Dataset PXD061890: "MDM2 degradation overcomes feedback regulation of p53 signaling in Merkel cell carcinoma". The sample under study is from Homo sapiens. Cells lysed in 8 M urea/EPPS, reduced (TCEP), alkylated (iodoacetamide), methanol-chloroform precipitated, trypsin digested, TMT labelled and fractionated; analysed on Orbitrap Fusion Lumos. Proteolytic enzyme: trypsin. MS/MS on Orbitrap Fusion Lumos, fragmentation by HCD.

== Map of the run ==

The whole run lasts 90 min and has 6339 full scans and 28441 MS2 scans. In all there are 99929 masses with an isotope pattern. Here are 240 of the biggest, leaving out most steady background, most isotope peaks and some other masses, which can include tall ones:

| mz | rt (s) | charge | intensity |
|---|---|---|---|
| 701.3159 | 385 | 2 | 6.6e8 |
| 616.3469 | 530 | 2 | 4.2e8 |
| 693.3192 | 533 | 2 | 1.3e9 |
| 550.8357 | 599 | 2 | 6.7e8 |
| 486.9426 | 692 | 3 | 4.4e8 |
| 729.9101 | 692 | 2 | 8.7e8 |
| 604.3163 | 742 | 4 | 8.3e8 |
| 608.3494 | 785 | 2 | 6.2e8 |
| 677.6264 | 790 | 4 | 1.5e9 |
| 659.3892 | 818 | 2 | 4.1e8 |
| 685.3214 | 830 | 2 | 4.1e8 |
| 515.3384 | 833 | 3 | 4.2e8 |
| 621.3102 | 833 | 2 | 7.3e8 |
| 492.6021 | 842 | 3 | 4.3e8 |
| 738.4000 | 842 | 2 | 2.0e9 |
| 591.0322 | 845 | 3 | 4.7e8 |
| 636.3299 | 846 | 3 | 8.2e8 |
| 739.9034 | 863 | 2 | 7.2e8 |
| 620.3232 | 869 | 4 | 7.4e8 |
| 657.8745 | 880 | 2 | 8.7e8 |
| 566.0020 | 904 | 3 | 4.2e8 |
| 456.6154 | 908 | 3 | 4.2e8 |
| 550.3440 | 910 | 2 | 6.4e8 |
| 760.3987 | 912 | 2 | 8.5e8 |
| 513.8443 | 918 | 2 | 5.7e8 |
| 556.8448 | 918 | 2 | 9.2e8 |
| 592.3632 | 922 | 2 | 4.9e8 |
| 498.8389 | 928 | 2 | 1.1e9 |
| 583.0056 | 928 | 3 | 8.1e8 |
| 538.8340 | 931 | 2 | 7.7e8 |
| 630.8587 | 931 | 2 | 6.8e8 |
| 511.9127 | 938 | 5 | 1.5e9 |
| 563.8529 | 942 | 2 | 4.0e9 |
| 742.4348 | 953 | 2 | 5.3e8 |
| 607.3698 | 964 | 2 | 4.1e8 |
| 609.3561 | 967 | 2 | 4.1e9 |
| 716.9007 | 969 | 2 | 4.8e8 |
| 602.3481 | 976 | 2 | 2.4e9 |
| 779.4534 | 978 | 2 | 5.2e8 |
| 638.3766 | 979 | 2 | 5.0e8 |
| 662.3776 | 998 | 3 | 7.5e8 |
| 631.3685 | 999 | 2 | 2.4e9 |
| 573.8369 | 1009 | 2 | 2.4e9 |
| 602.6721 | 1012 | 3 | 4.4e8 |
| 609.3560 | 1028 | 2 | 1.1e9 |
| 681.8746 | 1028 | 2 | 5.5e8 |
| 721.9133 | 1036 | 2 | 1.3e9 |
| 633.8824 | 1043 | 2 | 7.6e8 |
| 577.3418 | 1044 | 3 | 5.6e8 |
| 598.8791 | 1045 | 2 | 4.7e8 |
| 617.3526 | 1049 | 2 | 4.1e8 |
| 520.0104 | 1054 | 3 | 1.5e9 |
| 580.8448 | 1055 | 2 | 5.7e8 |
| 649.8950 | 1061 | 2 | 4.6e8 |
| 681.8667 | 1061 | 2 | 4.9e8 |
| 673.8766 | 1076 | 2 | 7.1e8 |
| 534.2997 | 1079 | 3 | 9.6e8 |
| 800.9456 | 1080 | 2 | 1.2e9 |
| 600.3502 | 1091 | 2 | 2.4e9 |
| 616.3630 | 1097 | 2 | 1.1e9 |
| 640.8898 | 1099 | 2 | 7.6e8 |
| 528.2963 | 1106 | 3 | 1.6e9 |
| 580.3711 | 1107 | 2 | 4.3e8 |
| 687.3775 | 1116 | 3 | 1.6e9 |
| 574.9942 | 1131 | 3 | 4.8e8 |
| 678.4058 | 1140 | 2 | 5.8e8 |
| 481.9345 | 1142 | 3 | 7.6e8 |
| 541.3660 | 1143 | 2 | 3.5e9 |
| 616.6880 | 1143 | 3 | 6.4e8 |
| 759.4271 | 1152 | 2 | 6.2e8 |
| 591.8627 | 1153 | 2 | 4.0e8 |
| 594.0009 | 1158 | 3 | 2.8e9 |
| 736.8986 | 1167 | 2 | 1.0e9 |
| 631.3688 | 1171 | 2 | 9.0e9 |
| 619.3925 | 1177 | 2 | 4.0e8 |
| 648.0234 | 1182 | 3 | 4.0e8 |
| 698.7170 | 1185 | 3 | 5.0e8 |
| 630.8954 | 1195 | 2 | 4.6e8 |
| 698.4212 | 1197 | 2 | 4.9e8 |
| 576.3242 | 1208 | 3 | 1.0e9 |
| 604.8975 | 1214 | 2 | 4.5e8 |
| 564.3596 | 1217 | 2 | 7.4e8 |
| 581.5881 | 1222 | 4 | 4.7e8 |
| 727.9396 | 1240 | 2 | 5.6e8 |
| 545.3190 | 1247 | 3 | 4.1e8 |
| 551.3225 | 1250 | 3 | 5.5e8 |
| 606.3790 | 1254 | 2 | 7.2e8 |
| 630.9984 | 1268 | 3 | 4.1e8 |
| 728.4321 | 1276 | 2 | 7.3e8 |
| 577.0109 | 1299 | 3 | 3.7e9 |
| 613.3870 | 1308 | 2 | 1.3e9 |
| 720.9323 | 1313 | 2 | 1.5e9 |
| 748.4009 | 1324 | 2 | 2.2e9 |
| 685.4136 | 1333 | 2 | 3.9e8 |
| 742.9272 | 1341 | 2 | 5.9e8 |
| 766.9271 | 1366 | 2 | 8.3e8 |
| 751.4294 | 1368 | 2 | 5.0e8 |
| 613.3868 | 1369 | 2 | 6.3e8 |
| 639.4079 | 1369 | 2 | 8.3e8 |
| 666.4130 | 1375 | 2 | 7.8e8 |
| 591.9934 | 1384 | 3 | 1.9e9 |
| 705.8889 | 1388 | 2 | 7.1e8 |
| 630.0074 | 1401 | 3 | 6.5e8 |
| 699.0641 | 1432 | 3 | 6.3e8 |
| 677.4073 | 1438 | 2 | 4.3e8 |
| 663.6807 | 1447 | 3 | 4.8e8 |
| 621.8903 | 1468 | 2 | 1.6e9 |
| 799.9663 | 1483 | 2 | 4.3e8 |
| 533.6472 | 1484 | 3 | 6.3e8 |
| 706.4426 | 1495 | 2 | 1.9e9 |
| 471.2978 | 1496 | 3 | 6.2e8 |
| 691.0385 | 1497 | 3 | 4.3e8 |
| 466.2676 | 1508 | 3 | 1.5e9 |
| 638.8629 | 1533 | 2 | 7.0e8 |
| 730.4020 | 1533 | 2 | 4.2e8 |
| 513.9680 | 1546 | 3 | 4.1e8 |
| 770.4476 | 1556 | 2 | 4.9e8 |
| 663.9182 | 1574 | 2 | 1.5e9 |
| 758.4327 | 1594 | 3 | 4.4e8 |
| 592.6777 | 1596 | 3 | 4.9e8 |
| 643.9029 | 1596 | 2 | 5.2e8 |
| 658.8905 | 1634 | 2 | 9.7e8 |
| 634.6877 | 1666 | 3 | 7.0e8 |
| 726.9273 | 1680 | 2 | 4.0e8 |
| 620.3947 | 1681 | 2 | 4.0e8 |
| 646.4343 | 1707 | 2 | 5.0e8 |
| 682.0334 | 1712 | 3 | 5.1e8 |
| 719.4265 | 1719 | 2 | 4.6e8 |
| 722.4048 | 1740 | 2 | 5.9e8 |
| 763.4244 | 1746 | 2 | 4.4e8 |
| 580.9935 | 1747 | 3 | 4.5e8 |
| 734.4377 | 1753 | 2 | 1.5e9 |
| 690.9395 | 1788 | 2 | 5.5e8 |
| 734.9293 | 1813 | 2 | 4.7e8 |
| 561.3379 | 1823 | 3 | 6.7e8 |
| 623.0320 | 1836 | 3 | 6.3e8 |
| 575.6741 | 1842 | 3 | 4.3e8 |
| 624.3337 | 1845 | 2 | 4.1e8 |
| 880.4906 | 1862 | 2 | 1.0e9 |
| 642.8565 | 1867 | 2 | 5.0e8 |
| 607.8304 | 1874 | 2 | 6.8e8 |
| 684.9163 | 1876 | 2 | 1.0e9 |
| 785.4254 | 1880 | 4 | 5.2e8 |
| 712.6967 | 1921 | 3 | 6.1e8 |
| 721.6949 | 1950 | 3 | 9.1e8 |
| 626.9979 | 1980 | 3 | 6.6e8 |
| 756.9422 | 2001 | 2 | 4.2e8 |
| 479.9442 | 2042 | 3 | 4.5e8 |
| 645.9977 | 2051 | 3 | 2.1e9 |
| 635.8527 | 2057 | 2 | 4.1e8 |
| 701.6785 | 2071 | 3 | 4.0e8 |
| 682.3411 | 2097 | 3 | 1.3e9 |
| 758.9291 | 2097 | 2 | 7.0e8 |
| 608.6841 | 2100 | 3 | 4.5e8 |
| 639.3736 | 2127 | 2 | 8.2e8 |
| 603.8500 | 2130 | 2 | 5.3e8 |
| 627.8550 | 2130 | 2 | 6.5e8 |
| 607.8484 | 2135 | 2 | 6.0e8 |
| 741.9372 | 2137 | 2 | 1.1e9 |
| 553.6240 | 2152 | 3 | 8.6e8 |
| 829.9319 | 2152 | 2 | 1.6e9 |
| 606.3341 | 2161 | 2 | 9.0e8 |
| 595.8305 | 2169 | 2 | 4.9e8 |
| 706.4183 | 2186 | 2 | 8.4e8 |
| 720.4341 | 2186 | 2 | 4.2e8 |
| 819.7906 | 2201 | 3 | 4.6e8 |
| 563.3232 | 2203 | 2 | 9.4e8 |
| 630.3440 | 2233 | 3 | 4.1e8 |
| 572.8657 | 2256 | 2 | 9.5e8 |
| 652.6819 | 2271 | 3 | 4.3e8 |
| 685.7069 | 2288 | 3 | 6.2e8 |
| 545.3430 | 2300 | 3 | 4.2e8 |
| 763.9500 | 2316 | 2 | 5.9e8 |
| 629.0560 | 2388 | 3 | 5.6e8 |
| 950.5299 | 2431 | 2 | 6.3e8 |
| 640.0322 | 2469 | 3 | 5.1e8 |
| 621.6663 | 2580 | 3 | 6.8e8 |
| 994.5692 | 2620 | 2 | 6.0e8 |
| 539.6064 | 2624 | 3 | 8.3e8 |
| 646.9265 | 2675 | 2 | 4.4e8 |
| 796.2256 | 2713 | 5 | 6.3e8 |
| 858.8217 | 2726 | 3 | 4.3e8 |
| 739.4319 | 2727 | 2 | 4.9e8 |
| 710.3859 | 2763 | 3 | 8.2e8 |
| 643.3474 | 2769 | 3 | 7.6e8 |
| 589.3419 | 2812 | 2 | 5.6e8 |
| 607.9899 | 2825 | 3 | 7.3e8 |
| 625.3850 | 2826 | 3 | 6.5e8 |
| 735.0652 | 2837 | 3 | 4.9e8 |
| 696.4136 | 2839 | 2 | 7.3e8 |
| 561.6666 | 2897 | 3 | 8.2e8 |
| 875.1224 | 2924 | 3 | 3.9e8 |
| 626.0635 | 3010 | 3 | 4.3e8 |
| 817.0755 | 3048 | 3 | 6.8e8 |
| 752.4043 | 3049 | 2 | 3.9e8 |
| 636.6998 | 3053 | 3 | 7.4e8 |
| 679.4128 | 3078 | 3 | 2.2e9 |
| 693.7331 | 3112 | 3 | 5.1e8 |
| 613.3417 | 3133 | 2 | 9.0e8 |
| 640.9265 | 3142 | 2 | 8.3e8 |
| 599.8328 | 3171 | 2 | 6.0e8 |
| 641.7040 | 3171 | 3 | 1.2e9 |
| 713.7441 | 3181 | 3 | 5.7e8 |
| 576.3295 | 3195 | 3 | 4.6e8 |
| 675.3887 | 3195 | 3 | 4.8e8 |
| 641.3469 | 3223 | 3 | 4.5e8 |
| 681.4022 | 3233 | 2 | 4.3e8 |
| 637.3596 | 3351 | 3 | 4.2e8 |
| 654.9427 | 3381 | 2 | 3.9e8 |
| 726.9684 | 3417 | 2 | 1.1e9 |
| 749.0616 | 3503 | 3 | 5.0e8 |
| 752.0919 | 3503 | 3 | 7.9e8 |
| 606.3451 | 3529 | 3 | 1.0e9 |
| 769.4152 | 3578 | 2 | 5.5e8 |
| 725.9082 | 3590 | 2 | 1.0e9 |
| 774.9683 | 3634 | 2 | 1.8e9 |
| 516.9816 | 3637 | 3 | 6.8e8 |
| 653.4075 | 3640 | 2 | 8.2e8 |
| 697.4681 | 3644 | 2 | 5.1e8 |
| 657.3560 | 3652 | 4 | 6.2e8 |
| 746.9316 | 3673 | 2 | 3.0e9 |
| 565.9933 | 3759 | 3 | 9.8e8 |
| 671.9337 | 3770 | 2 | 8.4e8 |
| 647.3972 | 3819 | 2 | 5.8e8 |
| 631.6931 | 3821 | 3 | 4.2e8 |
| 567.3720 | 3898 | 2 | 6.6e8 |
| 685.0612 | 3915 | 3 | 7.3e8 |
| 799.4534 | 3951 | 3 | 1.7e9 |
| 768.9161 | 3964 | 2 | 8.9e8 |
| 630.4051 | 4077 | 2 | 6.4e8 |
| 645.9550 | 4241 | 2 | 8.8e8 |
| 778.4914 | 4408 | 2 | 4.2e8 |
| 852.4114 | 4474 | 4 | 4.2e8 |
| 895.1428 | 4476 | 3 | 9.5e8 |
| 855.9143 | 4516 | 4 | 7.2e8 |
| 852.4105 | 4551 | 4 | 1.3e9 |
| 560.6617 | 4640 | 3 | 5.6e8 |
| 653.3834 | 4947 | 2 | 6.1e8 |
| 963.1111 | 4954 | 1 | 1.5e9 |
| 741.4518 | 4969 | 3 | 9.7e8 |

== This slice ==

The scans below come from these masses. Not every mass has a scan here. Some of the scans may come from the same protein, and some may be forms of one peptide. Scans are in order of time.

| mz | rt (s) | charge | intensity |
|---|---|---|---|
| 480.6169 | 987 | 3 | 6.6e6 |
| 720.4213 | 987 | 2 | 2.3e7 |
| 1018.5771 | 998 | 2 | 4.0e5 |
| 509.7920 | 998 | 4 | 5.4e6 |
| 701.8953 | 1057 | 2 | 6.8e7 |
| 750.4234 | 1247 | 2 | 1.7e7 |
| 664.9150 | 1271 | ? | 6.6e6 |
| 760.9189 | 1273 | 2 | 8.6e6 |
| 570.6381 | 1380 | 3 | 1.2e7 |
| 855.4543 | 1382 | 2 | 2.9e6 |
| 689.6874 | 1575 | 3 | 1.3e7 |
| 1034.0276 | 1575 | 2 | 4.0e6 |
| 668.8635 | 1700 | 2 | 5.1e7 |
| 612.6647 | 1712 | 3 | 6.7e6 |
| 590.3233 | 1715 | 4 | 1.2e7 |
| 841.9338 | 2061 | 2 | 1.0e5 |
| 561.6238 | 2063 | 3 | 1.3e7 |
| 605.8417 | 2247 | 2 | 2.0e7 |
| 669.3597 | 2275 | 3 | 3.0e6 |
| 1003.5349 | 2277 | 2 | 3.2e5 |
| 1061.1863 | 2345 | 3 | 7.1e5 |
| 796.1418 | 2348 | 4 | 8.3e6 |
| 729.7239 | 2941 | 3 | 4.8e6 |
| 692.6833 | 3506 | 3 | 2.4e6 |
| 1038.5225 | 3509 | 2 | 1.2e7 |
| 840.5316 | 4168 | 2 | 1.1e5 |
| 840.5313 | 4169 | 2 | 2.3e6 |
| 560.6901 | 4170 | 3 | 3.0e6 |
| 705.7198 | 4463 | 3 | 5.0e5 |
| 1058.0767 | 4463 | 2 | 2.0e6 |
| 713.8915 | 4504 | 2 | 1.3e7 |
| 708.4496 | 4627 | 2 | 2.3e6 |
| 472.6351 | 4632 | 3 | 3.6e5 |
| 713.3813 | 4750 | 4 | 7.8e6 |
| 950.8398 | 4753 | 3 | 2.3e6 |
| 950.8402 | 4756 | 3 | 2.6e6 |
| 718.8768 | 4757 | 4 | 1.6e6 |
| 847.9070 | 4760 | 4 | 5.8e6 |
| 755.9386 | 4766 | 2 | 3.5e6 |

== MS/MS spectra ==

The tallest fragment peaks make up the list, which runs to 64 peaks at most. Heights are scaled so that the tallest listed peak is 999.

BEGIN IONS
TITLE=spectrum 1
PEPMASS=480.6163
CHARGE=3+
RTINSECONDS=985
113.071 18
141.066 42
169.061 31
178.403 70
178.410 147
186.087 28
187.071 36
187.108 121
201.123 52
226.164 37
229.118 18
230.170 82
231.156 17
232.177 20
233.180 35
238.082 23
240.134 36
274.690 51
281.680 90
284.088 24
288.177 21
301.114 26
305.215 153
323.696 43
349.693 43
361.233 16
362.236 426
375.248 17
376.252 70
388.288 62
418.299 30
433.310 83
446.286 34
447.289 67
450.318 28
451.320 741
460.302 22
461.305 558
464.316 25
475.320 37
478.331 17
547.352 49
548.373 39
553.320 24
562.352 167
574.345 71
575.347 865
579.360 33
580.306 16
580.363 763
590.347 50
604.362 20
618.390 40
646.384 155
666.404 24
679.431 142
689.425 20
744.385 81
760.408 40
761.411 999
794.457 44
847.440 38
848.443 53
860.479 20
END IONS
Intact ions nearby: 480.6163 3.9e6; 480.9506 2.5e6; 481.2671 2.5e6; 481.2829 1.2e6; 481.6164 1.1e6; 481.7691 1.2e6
Match: (+304.21)-GVNADVEK(+304.21)
Confidence: almost certain
Source protein: DnaJ homolog subfamily C member 3 (DNAJC3, Q13217)
What each peak is: 451.320 y(1), 226.164 y(1)^2+, 580.363 y(2), 679.431 y(3), 794.457 y(4), 362.236 b(1), 461.305 b(2), 575.347 b(3), 646.384 b(4), 761.411 b(5), 860.479 b(6), 562.352 y(2)-H2O, 281.680 y(2)-H2O^2+, 744.385 b(5)-NH3, 433.310 a(2), 547.352 a(3), 618.390 a(4), 186.087 NA internal, 187.071 AD internal, 201.123 VE-CO internal, 229.118 VE internal, 301.114 NAD internal, 305.215 tag ion

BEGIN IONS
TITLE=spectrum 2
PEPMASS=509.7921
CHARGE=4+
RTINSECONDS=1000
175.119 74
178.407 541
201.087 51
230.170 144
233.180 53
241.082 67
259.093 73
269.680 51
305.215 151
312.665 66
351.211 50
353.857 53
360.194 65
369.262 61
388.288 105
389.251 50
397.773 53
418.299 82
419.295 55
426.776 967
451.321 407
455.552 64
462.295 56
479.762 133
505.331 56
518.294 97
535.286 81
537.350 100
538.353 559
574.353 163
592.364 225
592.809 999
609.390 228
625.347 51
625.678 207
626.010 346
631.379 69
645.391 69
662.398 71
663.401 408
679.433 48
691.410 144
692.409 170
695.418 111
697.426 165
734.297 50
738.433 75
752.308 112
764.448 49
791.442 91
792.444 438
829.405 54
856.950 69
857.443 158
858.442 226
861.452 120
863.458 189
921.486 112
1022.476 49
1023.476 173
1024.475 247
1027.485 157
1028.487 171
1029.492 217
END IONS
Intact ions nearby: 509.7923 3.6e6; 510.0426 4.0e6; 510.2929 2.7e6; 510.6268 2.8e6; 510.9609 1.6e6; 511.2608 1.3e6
Match: (+304.21)-K(+304.21)DIC(+57.02)NAMGSK(+304.21)
Confidence: highly likely
Source protein: Cilia- and flagella-associated protein 43 (CFAP43, Q8NDM7)
What each peak is: 451.321 y(1), 538.353 y(2), 269.680 y(2)^2+, 592.809 y(8)^2+, 369.262 b(1)^2+, 426.776 b(2)^2+, 305.215 tag ion

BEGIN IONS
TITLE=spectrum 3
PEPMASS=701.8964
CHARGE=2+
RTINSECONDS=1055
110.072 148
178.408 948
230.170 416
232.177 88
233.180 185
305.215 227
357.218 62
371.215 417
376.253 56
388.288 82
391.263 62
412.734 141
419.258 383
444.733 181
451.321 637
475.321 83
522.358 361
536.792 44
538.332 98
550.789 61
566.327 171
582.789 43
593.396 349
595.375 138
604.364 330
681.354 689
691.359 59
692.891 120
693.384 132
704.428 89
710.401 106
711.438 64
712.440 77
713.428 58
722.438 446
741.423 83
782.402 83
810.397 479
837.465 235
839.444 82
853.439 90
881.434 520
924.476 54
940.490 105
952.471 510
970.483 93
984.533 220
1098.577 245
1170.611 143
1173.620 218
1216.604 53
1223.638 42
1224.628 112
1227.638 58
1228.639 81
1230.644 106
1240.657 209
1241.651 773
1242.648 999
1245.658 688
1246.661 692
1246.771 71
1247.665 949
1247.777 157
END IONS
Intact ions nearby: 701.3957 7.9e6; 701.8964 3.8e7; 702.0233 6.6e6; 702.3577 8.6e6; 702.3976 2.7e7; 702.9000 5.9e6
Match: (+304.21)-NFDEAAK(+304.21)
Confidence: almost certain
Source protein: Cytochrome c oxidase assembly factor 7 (COA7, Q96BR5)
What each peak is: 451.321 y(1), 522.358 y(2), 593.396 y(3), 722.438 y(4), 837.465 y(5), 984.533 y(6), 419.258 b(1), 566.327 b(2), 681.354 b(3), 810.397 b(4), 881.434 b(5), 952.471 b(6), 704.428 y(4)-H2O, 391.263 a(1), 538.332 a(2), 782.402 a(4), 853.439 a(5), 924.476 a(6), 692.891 parent-H2O^2+, 693.384 parent-NH3^2+, 305.215 tag ion

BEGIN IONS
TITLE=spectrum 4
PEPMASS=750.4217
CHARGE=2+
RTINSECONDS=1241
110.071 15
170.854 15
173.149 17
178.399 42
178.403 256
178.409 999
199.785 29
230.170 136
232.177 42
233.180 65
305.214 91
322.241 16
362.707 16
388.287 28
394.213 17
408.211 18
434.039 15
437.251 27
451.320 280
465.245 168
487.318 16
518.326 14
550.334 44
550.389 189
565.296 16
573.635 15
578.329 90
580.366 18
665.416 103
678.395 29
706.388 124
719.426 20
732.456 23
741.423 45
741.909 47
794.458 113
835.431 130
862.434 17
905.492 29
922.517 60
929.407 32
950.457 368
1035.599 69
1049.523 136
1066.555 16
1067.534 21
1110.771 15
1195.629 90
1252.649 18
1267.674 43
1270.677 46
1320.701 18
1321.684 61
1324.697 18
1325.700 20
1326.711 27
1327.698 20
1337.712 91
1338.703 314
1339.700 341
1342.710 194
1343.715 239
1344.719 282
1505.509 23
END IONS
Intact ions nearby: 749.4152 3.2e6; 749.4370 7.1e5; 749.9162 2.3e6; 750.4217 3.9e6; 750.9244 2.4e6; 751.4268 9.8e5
Match: (+304.21)-C(+57.02)LQEDVK(+304.21)
Confidence: almost certain
Source protein: HAUS augmin-like complex subunit 1 (HAUS1, Q96CS2)
What each peak is: 451.320 y(1), 550.389 y(2), 665.416 y(3), 794.458 y(4), 922.517 y(5), 1035.599 y(6), 465.245 b(1), 578.329 b(2), 706.388 b(3), 835.431 b(4), 950.457 b(5), 1049.523 b(6), 905.492 y(5)-NH3, 437.251 a(1), 550.334 a(2), 678.395 a(3), 741.423 parent-H2O^2+, 741.909 parent-NH3^2+, 305.214 tag ion

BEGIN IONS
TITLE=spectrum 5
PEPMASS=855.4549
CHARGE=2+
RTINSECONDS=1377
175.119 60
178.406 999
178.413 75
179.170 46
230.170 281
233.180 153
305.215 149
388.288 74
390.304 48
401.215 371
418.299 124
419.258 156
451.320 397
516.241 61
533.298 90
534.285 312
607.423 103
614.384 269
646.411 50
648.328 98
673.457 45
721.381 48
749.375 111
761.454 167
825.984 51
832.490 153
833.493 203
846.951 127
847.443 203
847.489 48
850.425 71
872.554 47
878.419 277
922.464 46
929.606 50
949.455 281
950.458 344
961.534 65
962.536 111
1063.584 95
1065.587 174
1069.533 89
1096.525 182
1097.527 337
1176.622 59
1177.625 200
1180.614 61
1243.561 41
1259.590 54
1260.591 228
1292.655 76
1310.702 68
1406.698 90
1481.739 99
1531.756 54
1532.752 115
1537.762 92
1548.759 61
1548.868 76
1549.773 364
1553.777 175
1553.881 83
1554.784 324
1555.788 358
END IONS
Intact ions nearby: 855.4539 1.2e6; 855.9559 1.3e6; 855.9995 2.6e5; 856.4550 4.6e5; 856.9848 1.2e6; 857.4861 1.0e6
Match: (+304.21)-NDNTEAFYK(+304.21)
Confidence: almost certain
Source protein: DnaJ homolog subfamily C member 3 (DNAJC3, Q13217)
What each peak is: 451.320 y(1), 614.384 y(2), 761.454 y(3), 832.490 y(4), 961.534 y(5), 1176.622 y(7), 419.258 b(1), 534.285 b(2), 648.328 b(3), 749.375 b(4), 878.419 b(5), 949.455 b(6), 1096.525 b(7), 1259.590 b(8), 721.381 a(4), 850.425 a(5), 305.215 tag ion

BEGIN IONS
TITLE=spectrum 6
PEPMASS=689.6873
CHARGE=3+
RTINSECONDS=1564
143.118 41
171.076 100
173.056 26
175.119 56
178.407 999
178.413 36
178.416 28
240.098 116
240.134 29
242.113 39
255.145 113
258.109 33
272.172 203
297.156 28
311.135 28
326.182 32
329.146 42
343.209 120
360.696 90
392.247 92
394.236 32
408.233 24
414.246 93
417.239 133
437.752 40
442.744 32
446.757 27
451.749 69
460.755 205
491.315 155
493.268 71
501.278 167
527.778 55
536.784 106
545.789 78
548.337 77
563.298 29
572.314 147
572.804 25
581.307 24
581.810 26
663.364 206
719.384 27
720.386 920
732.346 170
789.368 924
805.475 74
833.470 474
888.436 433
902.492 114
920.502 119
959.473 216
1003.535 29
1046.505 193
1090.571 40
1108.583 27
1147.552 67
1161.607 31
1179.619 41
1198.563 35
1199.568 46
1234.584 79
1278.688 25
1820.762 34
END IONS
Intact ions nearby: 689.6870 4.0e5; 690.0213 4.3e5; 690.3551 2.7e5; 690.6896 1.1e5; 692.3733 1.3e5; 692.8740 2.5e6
Match: (+304.21)-SVGDGLSTSAVGC(+57.02)ASAAPR
Confidence: almost certain
Source protein: DNA excision repair protein ERCC-6 (ERCC6, Q03468)
What each peak is: 175.119 y(1), 272.172 y(2), 343.209 y(3), 414.246 y(4), 501.278 y(5), 572.314 y(6), 732.346 y(7), 789.368 y(8), 888.436 y(9), 959.473 y(10), 1046.505 y(11), 1147.552 y(12), 1234.584 y(13), 392.247 b(1), 491.315 b(2), 548.337 b(3), 663.364 b(4), 720.386 b(5), 833.470 b(6), 920.502 b(7), 1108.583 b(9), 1179.619 b(10), 1278.688 b(11), 255.145 y(2)-NH3, 326.182 y(3)-NH3, 902.492 b(7)-H2O, 1003.535 b(8)-H2O, 1090.571 b(9)-H2O, 1161.607 b(10)-H2O, 805.475 a(6), 173.056 GD internal, 240.134 AAP internal, 329.146 VGDG internal

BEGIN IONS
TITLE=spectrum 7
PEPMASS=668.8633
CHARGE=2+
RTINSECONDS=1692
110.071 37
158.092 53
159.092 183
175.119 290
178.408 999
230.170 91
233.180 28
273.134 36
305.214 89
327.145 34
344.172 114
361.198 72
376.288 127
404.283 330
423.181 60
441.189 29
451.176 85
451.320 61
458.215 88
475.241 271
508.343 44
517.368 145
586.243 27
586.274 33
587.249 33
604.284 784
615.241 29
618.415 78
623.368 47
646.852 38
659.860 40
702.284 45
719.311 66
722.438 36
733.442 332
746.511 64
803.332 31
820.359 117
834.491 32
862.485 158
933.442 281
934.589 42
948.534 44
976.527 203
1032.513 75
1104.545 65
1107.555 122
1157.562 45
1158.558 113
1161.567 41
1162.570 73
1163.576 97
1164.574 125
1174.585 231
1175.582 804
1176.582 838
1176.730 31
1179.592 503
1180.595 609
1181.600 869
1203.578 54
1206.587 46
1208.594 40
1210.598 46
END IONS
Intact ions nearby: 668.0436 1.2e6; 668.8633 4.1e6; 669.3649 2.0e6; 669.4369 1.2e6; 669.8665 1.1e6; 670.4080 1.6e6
Match: (+304.21)-VITDENWR
Confidence: almost certain
Source protein: Thioredoxin-related transmembrane protein 1 (TMX1, Q9H3N1)
What each peak is: 175.119 y(1), 361.198 y(2), 475.241 y(3), 604.284 y(4), 719.311 y(5), 820.359 y(6), 933.442 y(7), 404.283 b(1), 517.368 b(2), 618.415 b(3), 733.442 b(4), 862.485 b(5), 976.527 b(6), 158.092 y(1)-NH3, 344.172 y(2)-NH3, 458.215 y(3)-NH3, 586.274 y(4)-H2O, 702.284 y(5)-NH3, 803.332 y(6)-NH3, 376.288 a(1), 834.491 a(5), 948.534 a(6), 659.860 parent-H2O^2+, 159.092 imm W, 305.214 tag ion

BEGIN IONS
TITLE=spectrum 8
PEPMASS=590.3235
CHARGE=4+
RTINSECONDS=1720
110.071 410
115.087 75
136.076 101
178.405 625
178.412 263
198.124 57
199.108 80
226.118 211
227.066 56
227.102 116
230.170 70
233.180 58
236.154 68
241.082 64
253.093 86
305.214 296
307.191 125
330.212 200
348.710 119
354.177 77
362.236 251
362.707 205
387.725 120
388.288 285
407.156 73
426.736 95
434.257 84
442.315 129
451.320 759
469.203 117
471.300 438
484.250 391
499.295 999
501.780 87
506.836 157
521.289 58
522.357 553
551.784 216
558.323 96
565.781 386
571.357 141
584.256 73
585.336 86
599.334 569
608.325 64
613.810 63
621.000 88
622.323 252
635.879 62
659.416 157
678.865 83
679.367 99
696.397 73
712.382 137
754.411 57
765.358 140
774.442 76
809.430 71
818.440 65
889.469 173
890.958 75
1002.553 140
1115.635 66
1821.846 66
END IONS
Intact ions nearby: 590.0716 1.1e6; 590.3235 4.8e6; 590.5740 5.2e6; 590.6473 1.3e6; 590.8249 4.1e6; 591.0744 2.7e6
Match: (+304.21)-GHPQQDYLIIDDHAK(+304.21)
Confidence: almost certain
Source protein: Terminal uridylyltransferase 7 (TUT7, Q5VYS8)
What each peak is: 451.320 y(1), 522.357 y(2), 659.416 y(3), 330.212 y(3)^2+, 774.442 y(4), 387.725 y(4)^2+, 889.469 y(5), 1002.553 y(6), 501.780 y(6)^2+, 1115.635 y(7), 558.323 y(7)^2+, 696.397 y(9)^2+, 362.236 b(1), 499.295 b(2), 362.707 b(4)^2+, 426.736 b(5)^2+, 484.250 b(6)^2+, 565.781 b(7)^2+, 622.323 b(8)^2+, 678.865 b(9)^2+, 809.430 y(11)-NH3^2+, 613.810 b(8)-NH3^2+, 471.300 a(2), 198.124 PQ-CO internal, 226.118 PQ internal, 253.093 DH internal, 354.177 PQQ internal, 407.156 QDY internal, 469.203 PQQD internal, 110.071 imm H, 136.076 imm Y, 305.214 tag ion, 679.367 b(9)^2+ isotope

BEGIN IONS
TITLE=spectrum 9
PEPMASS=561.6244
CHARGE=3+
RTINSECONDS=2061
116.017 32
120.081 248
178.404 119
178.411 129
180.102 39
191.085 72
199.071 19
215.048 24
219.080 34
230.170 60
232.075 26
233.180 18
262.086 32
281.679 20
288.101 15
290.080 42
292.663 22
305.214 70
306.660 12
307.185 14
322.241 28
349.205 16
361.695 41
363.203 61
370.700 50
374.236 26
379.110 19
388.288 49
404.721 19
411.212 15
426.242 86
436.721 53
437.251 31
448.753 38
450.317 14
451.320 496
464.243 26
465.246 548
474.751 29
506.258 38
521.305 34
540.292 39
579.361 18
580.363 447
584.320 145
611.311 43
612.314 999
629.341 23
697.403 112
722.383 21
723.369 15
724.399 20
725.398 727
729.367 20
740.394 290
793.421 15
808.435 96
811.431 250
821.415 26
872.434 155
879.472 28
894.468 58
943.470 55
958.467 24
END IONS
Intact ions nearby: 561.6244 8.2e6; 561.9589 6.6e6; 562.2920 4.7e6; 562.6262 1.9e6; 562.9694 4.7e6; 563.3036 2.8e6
Match: (+304.21)-C(+57.02)FLM(+15.99)AC(+57.02)EK(+304.21)
Confidence: almost certain
Source protein: Cytochrome c oxidase assembly factor 7 (COA7, Q96BR5)
What each peak is: 451.320 y(1), 580.363 y(2), 740.394 y(3), 370.700 y(3)^2+, 811.431 y(4), 958.467 y(5), 465.246 b(1), 612.314 b(2), 725.398 b(3), 872.434 b(4), 943.470 b(5), 281.679 y(2)-H2O^2+, 722.383 y(3)-H2O, 723.369 y(3)-NH3, 361.695 y(3)-H2O^2+, 793.421 y(4)-H2O, 894.468 y(5)-CH4SO, 808.435 b(4)-CH4SO, 879.472 b(5)-CH4SO, 437.251 a(1), 584.320 a(2), 697.403 a(3), 540.292 parent-CH4SO^3+, 191.085 M(+15.99)A-CO internal, 219.080 M(+15.99)A internal, 232.075 AC(+57.02) internal, 262.086 C(+57.02)E-CO internal, 290.080 C(+57.02)E internal, 379.110 M(+15.99)AC(+57.02) internal, 120.081 imm F, 305.214 tag ion

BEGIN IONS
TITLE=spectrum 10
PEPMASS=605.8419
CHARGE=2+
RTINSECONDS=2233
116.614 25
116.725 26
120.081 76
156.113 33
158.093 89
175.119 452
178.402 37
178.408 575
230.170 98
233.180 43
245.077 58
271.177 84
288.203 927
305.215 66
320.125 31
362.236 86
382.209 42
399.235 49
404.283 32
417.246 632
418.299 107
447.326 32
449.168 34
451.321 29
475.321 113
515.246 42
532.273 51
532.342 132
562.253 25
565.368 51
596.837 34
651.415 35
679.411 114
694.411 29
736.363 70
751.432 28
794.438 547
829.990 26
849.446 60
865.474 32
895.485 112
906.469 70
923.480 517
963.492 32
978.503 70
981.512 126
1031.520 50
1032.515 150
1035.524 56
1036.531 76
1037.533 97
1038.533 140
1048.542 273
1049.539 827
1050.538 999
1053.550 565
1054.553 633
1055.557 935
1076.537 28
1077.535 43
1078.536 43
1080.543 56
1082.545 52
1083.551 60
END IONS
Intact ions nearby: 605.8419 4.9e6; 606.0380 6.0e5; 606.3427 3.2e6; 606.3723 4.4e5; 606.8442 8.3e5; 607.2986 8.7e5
Match: (+304.21)-GLGFDEIR
Confidence: almost certain
Source protein: Syntaxin-8 (STX8, Q9UNK0)
What each peak is: 175.119 y(1), 288.203 y(2), 417.246 y(3), 532.273 y(4), 736.363 y(6), 849.446 y(7), 362.236 b(1), 475.321 b(2), 532.342 b(3), 679.411 b(4), 794.438 b(5), 923.480 b(6), 158.093 y(1)-NH3, 271.177 y(2)-NH3, 399.235 y(3)-H2O, 515.246 y(4)-NH3, 447.326 a(2), 651.415 a(4), 895.485 a(6), 596.837 parent-H2O^2+, 320.125 GFD internal, 449.168 GFDE internal, 120.081 imm F, 305.215 tag ion

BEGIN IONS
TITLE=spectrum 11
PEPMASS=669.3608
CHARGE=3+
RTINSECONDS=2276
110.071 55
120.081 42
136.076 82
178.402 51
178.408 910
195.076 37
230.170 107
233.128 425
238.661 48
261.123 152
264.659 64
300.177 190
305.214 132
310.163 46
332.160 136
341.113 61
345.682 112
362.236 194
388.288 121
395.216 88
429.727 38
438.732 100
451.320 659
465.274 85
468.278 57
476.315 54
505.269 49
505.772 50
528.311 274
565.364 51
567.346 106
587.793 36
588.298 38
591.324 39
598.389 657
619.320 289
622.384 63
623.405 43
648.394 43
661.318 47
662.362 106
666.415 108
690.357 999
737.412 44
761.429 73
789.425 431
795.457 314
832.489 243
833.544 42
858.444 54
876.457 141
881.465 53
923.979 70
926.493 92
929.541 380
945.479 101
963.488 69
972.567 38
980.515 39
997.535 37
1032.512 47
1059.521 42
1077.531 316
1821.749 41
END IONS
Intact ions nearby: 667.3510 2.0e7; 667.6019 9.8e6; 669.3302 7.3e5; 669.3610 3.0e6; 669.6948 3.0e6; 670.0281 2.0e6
Match: (+304.21)-GPC(+57.02)AVSSNPYAFK(+304.21)
Confidence: almost certain
Source protein: Terminal uridylyltransferase 7 (TUT7, Q5VYS8)
What each peak is: 451.320 y(1), 598.389 y(2), 832.489 y(4), 929.541 y(5), 465.274 y(5)^2+, 362.236 b(1), 619.320 b(3), 690.357 b(4), 789.425 b(5), 876.457 b(6), 963.488 b(7), 1077.531 b(8), 858.444 b(6)-H2O, 945.479 b(7)-H2O, 1059.521 b(8)-H2O, 591.324 a(3), 662.362 a(4), 761.429 a(5), 233.128 PY-CO internal, 261.123 PY internal, 332.160 PYA internal, 120.081 imm F, 136.076 imm Y, 305.214 tag ion

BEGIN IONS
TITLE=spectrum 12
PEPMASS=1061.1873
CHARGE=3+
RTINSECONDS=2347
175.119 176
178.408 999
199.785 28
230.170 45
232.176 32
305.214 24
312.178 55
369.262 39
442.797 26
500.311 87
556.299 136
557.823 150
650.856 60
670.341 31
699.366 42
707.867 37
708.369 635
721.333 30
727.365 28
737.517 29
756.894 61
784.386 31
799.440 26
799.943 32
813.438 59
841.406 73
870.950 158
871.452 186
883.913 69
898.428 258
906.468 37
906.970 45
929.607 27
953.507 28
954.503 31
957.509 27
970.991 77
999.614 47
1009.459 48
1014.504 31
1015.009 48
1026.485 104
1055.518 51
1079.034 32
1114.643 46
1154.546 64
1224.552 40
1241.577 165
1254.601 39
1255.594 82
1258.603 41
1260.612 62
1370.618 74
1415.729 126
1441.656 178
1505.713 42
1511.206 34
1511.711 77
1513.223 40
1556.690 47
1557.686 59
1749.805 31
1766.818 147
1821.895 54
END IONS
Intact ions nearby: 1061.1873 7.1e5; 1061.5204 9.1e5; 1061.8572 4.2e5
Match: (+304.21)-K(+304.21)FDDGEDPLDAESQQGGGGNPFHR
Confidence: almost certain
Source protein: DnaJ homolog subfamily C member 3 (DNAJC3, Q13217)
What each peak is: 175.119 y(1), 312.178 y(2), 556.299 y(4), 670.341 y(5), 727.365 y(6), 784.386 y(7), 841.406 y(8), 898.428 y(9), 1026.485 y(10), 1154.546 y(11), 1241.577 y(12), 1370.618 y(13), 1441.656 y(14), 721.333 y(14)^2+, 1556.690 y(15), 1766.818 y(17), 883.913 y(17)^2+, 737.517 b(1), 369.262 b(1)^2+, 442.797 b(2)^2+, 999.614 b(3), 500.311 b(3)^2+, 1114.643 b(4), 557.823 b(4)^2+, 650.856 b(6)^2+, 1415.729 b(7), 708.369 b(7)^2+, 756.894 b(8)^2+, 813.438 b(9)^2+, 870.950 b(10)^2+, 906.468 b(11)^2+, 970.991 b(12)^2+, 1014.504 b(13)^2+, 1009.459 y(10)-NH3, 1224.552 y(12)-NH3, 1749.805 y(17)-NH3, 699.366 b(7)-H2O^2+, 1055.518 parent-NH3^3+, 305.214 tag ion, 871.452 b(10)^2+ isotope, 906.970 b(11)^2+ isotope, 1015.009 b(13)^2+ isotope, 1557.686 y(15) isotope

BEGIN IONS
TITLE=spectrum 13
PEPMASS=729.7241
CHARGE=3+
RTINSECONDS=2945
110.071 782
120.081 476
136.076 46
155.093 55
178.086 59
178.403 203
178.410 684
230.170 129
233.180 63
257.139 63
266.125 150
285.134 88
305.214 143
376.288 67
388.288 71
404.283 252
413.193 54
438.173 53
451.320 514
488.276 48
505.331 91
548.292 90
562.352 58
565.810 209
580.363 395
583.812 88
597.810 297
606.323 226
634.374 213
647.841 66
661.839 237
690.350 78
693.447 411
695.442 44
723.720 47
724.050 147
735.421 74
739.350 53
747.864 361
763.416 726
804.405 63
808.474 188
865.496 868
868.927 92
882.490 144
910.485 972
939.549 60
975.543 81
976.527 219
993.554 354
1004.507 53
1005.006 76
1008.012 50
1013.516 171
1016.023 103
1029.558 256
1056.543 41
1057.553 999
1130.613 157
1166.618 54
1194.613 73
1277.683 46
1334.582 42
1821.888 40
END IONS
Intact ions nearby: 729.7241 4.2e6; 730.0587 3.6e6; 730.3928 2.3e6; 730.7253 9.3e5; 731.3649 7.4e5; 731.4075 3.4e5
Match: (+304.21)-VTEEFFHQGDIEK(+304.21)
Confidence: almost certain
Source protein: High affinity 3',5'-cyclic-AMP phosphodiesterase 7A (PDE7A, Q13946)
What each peak is: 451.320 y(1), 580.363 y(2), 693.447 y(3), 808.474 y(4), 865.496 y(5), 993.554 y(6), 1130.613 y(7), 565.810 y(7)^2+, 1277.683 y(8), 404.283 b(1), 505.331 b(2), 634.374 b(3), 763.416 b(4), 910.485 b(5), 1057.553 b(6), 1194.613 b(7), 597.810 b(7)^2+, 661.839 b(8)^2+, 690.350 b(9)^2+, 747.864 b(10)^2+, 804.405 b(11)^2+, 868.927 b(12)^2+, 562.352 y(2)-H2O, 975.543 y(6)-H2O, 976.527 y(6)-NH3, 488.276 y(6)-H2O^2+, 739.350 b(10)-NH3^2+, 376.288 a(1), 735.421 a(4), 882.490 a(5), 1029.558 a(6), 1166.618 a(7), 723.720 parent-H2O^3+, 724.050 parent-NH3^3+, 257.139 FH-CO internal, 266.125 HQ internal, 285.134 FH internal, 413.193 FHQ internal, 438.173 HQGD internal, 110.071 imm H, 120.081 imm F, 305.214 tag ion

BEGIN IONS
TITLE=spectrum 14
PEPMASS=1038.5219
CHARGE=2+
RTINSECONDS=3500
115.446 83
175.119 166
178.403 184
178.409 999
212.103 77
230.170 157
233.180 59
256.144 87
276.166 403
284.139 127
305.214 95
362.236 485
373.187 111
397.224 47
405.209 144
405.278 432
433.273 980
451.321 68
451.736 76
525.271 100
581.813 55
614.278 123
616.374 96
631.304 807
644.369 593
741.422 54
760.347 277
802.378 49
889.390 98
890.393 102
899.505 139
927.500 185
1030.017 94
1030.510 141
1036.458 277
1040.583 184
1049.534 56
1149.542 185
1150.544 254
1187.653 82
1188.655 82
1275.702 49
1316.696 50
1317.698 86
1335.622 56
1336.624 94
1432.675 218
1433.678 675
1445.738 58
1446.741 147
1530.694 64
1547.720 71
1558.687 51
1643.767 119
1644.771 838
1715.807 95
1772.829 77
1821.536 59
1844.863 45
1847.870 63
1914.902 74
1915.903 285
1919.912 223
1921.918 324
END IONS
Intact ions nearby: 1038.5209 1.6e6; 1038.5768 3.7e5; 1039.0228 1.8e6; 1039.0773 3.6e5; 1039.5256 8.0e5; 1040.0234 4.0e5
Match: (+304.21)-GAPNPWLFEEPEETR
Confidence: almost certain
Source protein: Syntaxin-8 (STX8, Q9UNK0)
What each peak is: 175.119 y(1), 276.166 y(2), 405.209 y(3), 631.304 y(5), 760.347 y(6), 889.390 y(7), 1036.458 y(8), 1149.542 y(9), 1335.622 y(10), 1432.675 y(11), 1643.767 y(13), 362.236 b(1), 433.273 b(2), 644.369 b(4), 741.422 b(5), 927.500 b(6), 1040.583 b(7), 1187.653 b(8), 1316.696 b(9), 1445.738 b(10), 614.278 y(5)-NH3, 405.278 a(2), 616.374 a(4), 899.505 a(6), 1030.017 parent-NH3^2+, 212.103 PN internal, 256.144 PW-CO internal, 284.139 PW internal, 397.224 PWL internal, 802.378 PWLFEE internal, 305.214 tag ion, 890.393 y(7) isotope, 1030.510 parent-NH3^2+ isotope, 1150.544 y(9) isotope, 1188.655 b(8) isotope

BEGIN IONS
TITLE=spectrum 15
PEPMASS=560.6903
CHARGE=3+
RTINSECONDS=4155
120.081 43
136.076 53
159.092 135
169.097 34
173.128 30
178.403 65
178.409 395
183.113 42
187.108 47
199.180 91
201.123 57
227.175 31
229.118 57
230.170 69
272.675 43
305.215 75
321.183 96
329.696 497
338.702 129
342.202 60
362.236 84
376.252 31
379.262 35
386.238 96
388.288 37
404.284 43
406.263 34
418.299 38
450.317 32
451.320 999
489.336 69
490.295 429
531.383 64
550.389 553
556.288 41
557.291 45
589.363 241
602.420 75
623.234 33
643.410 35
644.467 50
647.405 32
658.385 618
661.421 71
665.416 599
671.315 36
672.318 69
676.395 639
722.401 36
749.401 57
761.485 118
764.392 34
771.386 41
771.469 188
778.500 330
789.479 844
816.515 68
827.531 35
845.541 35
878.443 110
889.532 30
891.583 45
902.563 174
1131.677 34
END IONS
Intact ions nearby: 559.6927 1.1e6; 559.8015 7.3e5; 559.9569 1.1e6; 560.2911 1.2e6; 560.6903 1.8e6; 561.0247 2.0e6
Match: (+304.21)-GQVSLILDVK(+304.21)
Confidence: almost certain
Source protein: Terminal uridylyltransferase 7 (TUT7, Q5VYS8)
What each peak is: 451.320 y(1), 550.389 y(2), 665.416 y(3), 778.500 y(4), 891.583 y(5), 362.236 b(1), 490.295 b(2), 589.363 b(3), 676.395 b(4), 789.479 b(5), 902.563 b(6), 647.405 y(3)-H2O, 658.385 b(4)-H2O, 771.469 b(5)-H2O, 761.485 a(5), 169.097 VS-H2O internal, 173.128 SL-CO internal, 183.113 SL-H2O internal, 187.108 VS internal, 199.180 LI-CO internal, 201.123 SL internal, 227.175 LI internal, 229.118 LD internal, 342.202 ILD internal, 305.215 tag ion

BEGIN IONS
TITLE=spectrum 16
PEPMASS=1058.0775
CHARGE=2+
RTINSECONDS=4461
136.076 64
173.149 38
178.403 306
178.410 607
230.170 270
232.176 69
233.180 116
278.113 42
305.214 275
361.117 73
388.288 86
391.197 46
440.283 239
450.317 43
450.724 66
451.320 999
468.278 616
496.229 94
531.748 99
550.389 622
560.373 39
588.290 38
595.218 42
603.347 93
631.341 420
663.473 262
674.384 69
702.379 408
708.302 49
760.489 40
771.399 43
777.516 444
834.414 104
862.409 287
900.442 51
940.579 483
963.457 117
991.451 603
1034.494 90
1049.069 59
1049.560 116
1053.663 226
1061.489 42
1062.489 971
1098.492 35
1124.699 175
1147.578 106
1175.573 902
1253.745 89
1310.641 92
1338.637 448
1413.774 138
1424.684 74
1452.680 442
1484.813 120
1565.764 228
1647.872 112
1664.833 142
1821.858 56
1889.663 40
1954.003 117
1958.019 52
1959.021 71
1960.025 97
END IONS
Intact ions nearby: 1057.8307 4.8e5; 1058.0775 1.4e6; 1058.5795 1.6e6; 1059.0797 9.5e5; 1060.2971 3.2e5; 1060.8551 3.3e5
Match: (+304.21)-YYAC(+57.02)EALYNIVK(+304.21)
Confidence: almost certain
Source protein: Protein VAC14 homolog (VAC14, Q08AM6)
What each peak is: 451.320 y(1), 550.389 y(2), 663.473 y(3), 777.516 y(4), 940.579 y(5), 1053.663 y(6), 1124.699 y(7), 1253.745 y(8), 1413.774 y(9), 1484.813 y(10), 1647.872 y(11), 468.278 b(1), 631.341 b(2), 702.379 b(3), 862.409 b(4), 991.451 b(5), 1062.489 b(6), 1175.573 b(7), 1338.637 b(8), 1452.680 b(9), 1565.764 b(10), 1664.833 b(11), 760.489 y(4)-NH3, 440.283 a(1), 603.347 a(2), 674.384 a(3), 834.414 a(4), 963.457 a(5), 1034.494 a(6), 1147.578 a(7), 1310.641 a(8), 1424.684 a(9), 1049.069 parent-H2O^2+, 1049.560 parent-NH3^2+, 278.113 YN internal, 361.117 AC(+57.02)E internal, 391.197 LYN internal, 136.076 imm Y, 305.214 tag ion

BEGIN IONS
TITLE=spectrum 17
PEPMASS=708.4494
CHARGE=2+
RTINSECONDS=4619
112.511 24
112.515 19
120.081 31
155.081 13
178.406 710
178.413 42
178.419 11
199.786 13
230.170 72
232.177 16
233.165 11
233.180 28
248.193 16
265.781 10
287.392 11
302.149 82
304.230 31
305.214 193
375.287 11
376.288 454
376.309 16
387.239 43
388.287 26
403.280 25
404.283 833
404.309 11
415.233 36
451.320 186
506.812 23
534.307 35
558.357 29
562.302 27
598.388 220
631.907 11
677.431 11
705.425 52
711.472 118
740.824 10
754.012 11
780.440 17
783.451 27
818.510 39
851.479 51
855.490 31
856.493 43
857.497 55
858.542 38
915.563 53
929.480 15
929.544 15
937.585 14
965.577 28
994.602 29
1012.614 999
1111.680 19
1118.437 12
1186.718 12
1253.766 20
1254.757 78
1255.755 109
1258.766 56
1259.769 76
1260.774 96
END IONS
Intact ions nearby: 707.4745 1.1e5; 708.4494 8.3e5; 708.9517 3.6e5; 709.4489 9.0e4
Match: (+304.21)-VPGFLFK(+304.21)
Confidence: almost certain
Source protein: DNA excision repair protein ERCC-6 (ERCC6, Q03468)
What each peak is: 451.320 y(1), 598.388 y(2), 711.472 y(3), 858.542 y(4), 915.563 y(5), 1012.614 y(6), 506.812 y(6)^2+, 404.283 b(1), 558.357 b(3), 705.425 b(4), 818.510 b(5), 965.577 b(6), 376.288 a(1), 677.431 a(4), 937.585 a(6), 155.081 PG internal, 302.149 PGF internal, 415.233 PGFL internal, 562.302 PGFLF internal, 120.081 imm F, 305.214 tag ion

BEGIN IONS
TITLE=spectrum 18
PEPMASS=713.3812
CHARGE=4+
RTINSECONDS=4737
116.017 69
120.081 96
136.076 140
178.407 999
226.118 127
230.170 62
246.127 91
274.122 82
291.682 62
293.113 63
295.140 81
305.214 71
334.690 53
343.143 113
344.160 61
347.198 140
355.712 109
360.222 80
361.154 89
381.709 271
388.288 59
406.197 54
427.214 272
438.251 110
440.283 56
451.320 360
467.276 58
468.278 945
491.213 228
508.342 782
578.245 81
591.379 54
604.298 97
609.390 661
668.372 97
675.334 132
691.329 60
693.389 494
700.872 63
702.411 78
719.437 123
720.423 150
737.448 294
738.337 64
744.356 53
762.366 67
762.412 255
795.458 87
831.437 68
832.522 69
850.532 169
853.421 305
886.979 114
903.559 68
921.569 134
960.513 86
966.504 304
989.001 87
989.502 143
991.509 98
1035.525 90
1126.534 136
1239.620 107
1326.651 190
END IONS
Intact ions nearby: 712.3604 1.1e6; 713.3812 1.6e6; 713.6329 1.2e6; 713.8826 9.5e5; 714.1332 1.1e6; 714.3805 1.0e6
Match: (+304.21)-YPQC(+57.02)LC(+57.02)LSPTYELALQTGK(+304.21)
Confidence: almost certain
Source protein: ATP-dependent RNA helicase DDX19A (DDX19A, Q9NUU7) (or a close relative)
What each peak is: 451.320 y(1), 508.342 y(2), 609.390 y(3), 737.448 y(4), 850.532 y(5), 921.569 y(6), 468.278 b(1), 693.389 b(3), 853.421 b(4), 966.504 b(5), 1126.534 b(6), 1239.620 b(7), 1326.651 b(8), 591.379 y(3)-H2O, 719.437 y(4)-H2O, 720.423 y(4)-NH3, 360.222 y(4)-H2O^2+, 832.522 y(5)-H2O, 903.559 y(6)-H2O, 440.283 a(1), 226.118 PQ internal, 246.127 C(+57.02)L-CO internal, 274.122 C(+57.02)L internal, 293.113 YE internal, 343.143 C(+57.02)LS-H2O internal, 361.154 C(+57.02)LS internal, 406.197 YEL internal, 491.213 PTYE internal, 604.298 PTYEL internal, 675.334 PTYELA internal, 136.076 imm Y, 305.214 tag ion

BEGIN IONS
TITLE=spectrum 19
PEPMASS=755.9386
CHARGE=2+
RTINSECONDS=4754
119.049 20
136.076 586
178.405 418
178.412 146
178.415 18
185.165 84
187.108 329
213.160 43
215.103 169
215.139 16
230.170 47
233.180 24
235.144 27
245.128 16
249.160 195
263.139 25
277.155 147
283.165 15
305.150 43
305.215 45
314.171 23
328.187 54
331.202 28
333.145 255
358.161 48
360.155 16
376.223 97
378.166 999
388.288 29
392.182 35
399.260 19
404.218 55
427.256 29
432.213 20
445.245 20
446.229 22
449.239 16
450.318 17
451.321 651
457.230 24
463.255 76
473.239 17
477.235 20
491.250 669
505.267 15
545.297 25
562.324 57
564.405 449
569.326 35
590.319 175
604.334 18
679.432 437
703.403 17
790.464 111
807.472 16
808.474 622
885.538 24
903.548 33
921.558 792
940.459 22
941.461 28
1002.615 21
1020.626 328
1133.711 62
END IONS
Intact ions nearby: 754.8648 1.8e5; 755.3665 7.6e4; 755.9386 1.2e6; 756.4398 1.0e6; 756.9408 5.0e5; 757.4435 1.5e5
Match: DVYLVIEDLK(+304.21)
Confidence: almost certain
Source protein: HAUS augmin-like complex subunit 1 (HAUS1, Q96CS2)
What each peak is: 451.321 y(1), 564.405 y(2), 679.432 y(3), 808.474 y(4), 921.558 y(5), 1020.626 y(6), 1133.711 y(7), 215.103 b(2), 378.166 b(3), 491.250 b(4), 590.319 b(5), 703.403 b(6), 790.464 y(4)-H2O, 903.548 y(5)-H2O, 1002.615 y(6)-H2O, 360.155 b(3)-H2O, 473.239 b(4)-H2O, 187.108 a(2), 463.255 a(4), 562.324 a(5), 185.165 LV-CO internal, 213.160 LV internal, 235.144 VY-CO internal, 249.160 YL-CO internal, 263.139 VY internal, 277.155 YL internal, 358.161 IED internal, 376.223 VYL internal, 457.230 VIED internal, 136.076 imm Y, 305.215 tag ion

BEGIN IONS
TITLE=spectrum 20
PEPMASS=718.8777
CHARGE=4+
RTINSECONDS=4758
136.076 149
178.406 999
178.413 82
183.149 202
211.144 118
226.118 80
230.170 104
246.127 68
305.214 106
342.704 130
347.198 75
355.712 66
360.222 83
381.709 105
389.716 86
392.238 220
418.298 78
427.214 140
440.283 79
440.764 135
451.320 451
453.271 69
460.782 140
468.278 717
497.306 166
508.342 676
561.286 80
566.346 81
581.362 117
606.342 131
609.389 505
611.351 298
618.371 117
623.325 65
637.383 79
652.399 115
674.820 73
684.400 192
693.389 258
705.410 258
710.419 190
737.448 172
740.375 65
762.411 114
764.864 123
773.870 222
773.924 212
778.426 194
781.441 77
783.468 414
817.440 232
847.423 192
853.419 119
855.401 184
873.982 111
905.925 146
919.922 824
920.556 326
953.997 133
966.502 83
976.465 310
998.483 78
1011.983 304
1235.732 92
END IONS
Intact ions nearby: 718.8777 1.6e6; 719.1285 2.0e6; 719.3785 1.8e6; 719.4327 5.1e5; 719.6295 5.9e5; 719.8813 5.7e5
Compared with scan 18, the neutral mass is about 21.99 Da heavier. Recurring here: scan 18's b(1), b(3), b(4), b(5), y(1), y(2), y(3) and y(4).
Match: (+304.21)-YPQC(+57.02)LC(+57.02)LSPTYELALQTGK(+304.21) and a sodium ion in place of a proton (+21.982 Da), position not fixed by the fragments
Confidence: highly likely
Source protein: ATP-dependent RNA helicase DDX19A (DDX19A, Q9NUU7) (or a close relative)
What each peak is: 451.320 y(1), 508.342 y(2), 609.389 y(3), 737.448 y(4), 773.924 y(11)^2+, 817.440 y(12)^2+, 873.982 y(13)^2+, 953.997 y(14)^2+, 468.278 b(1), 693.389 b(3), 853.419 b(4), 966.502 b(5), 360.222 y(4)-H2O^2+, 440.283 a(1), 136.076 imm Y, 305.214 tag ion

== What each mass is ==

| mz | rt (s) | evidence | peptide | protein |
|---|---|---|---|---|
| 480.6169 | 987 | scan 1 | (+304.21)-GVNADVEK(+304.21) | DNAJC3 |
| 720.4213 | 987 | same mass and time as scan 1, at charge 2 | (+304.21)-GVNADVEK(+304.21) | DNAJC3 |
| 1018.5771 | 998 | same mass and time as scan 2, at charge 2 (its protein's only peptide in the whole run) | (+304.21)-K(+304.21)DIC(+57.02)NAMGSK(+304.21) | CFAP43 (rests on one peptide) |
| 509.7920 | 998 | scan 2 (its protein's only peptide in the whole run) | (+304.21)-K(+304.21)DIC(+57.02)NAMGSK(+304.21) | CFAP43 (rests on one peptide) |
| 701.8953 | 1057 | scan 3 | (+304.21)-NFDEAAK(+304.21) | COA7 |
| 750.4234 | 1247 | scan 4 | (+304.21)-C(+57.02)LQEDVK(+304.21) | HAUS1 |
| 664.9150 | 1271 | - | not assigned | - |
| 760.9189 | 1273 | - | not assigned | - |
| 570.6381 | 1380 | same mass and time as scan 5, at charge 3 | (+304.21)-NDNTEAFYK(+304.21) | DNAJC3 |
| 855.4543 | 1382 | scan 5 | (+304.21)-NDNTEAFYK(+304.21) | DNAJC3 |
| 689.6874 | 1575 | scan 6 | (+304.21)-SVGDGLSTSAVGC(+57.02)ASAAPR | ERCC6 |
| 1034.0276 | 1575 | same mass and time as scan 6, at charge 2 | (+304.21)-SVGDGLSTSAVGC(+57.02)ASAAPR | ERCC6 |
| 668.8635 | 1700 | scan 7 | (+304.21)-VITDENWR | TMX1 |
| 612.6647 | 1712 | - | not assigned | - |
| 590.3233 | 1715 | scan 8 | (+304.21)-GHPQQDYLIIDDHAK(+304.21) | TUT7 |
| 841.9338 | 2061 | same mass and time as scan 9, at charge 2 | (+304.21)-C(+57.02)FLM(+15.99)AC(+57.02)EK(+304.21) | COA7 |
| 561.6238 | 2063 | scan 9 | (+304.21)-C(+57.02)FLM(+15.99)AC(+57.02)EK(+304.21) | COA7 |
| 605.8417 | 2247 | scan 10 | (+304.21)-GLGFDEIR | STX8 |
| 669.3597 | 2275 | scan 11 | (+304.21)-GPC(+57.02)AVSSNPYAFK(+304.21) | TUT7 |
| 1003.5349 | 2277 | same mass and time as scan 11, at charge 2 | (+304.21)-GPC(+57.02)AVSSNPYAFK(+304.21) | TUT7 |
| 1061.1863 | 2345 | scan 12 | (+304.21)-K(+304.21)FDDGEDPLDAESQQGGGGNPFHR | DNAJC3 |
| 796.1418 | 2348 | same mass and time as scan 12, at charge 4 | (+304.21)-K(+304.21)FDDGEDPLDAESQQGGGGNPFHR | DNAJC3 |
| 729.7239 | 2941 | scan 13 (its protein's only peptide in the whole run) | (+304.21)-VTEEFFHQGDIEK(+304.21) | PDE7A (rests on one peptide) |
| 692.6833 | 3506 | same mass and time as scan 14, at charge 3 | (+304.21)-GAPNPWLFEEPEETR | STX8 |
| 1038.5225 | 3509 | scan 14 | (+304.21)-GAPNPWLFEEPEETR | STX8 |
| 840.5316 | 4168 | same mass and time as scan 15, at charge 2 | (+304.21)-GQVSLILDVK(+304.21) | TUT7 |
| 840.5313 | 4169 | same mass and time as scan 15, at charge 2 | (+304.21)-GQVSLILDVK(+304.21) | TUT7 |
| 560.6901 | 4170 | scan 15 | (+304.21)-GQVSLILDVK(+304.21) | TUT7 |
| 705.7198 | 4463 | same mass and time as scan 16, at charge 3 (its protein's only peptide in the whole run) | (+304.21)-YYAC(+57.02)EALYNIVK(+304.21) | VAC14 (rests on one peptide) |
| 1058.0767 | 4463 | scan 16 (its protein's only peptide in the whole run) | (+304.21)-YYAC(+57.02)EALYNIVK(+304.21) | VAC14 (rests on one peptide) |
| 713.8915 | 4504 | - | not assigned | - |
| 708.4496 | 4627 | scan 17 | (+304.21)-VPGFLFK(+304.21) | ERCC6 |
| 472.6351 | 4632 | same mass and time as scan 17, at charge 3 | (+304.21)-VPGFLFK(+304.21) | ERCC6 |
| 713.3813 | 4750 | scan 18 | (+304.21)-YPQC(+57.02)LC(+57.02)LSPTYELALQTGK(+304.21) | DDX19A (or a close relative) |
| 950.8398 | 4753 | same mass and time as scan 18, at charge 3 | (+304.21)-YPQC(+57.02)LC(+57.02)LSPTYELALQTGK(+304.21) | DDX19A (or a close relative) |
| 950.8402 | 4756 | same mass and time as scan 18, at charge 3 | (+304.21)-YPQC(+57.02)LC(+57.02)LSPTYELALQTGK(+304.21) | DDX19A (or a close relative) |
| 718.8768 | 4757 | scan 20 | (+304.21)-YPQC(+57.02)LC(+57.02)LSPTYELALQTGK(+304.21) and a sodium ion in place of a proton (+21.982 Da), position not fixed by the fragments | DDX19A (or a close relative) |
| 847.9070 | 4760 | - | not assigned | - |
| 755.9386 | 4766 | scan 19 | DVYLVIEDLK(+304.21) | HAUS1 |

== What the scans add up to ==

- Scans 1, 5 and 12: 3 peptides of DnaJ homolog subfamily C member 3 (DNAJC3, Q13217). These scans cover residues 32-39, 219-227 and 457-480 of its 504 residues.
- Scans 3 and 9: 2 peptides of Cytochrome c oxidase assembly factor 7 (COA7, Q96BR5). These scans cover residues 50-56 and 95-102 of its 231 residues.
- Scans 4 and 19: 2 peptides of HAUS augmin-like complex subunit 1 (HAUS1, Q96CS2). These scans cover residues 50-59 and 156-162 of its 278 residues.
- Scans 6 and 17: 2 peptides of DNA excision repair protein ERCC-6 (ERCC6, Q03468). These scans cover residues 49-67 and 499-505 of its 1493 residues.
- Scans 8, 11 and 15: 3 peptides of Terminal uridylyltransferase 7 (TUT7, Q5VYS8). These scans cover residues 27-41, 68-80 and 535-544 of its 1495 residues.
- Scans 10 and 14: 2 peptides of Syntaxin-8 (STX8, Q9UNK0). These scans cover residues 119-141 of its 236 residues.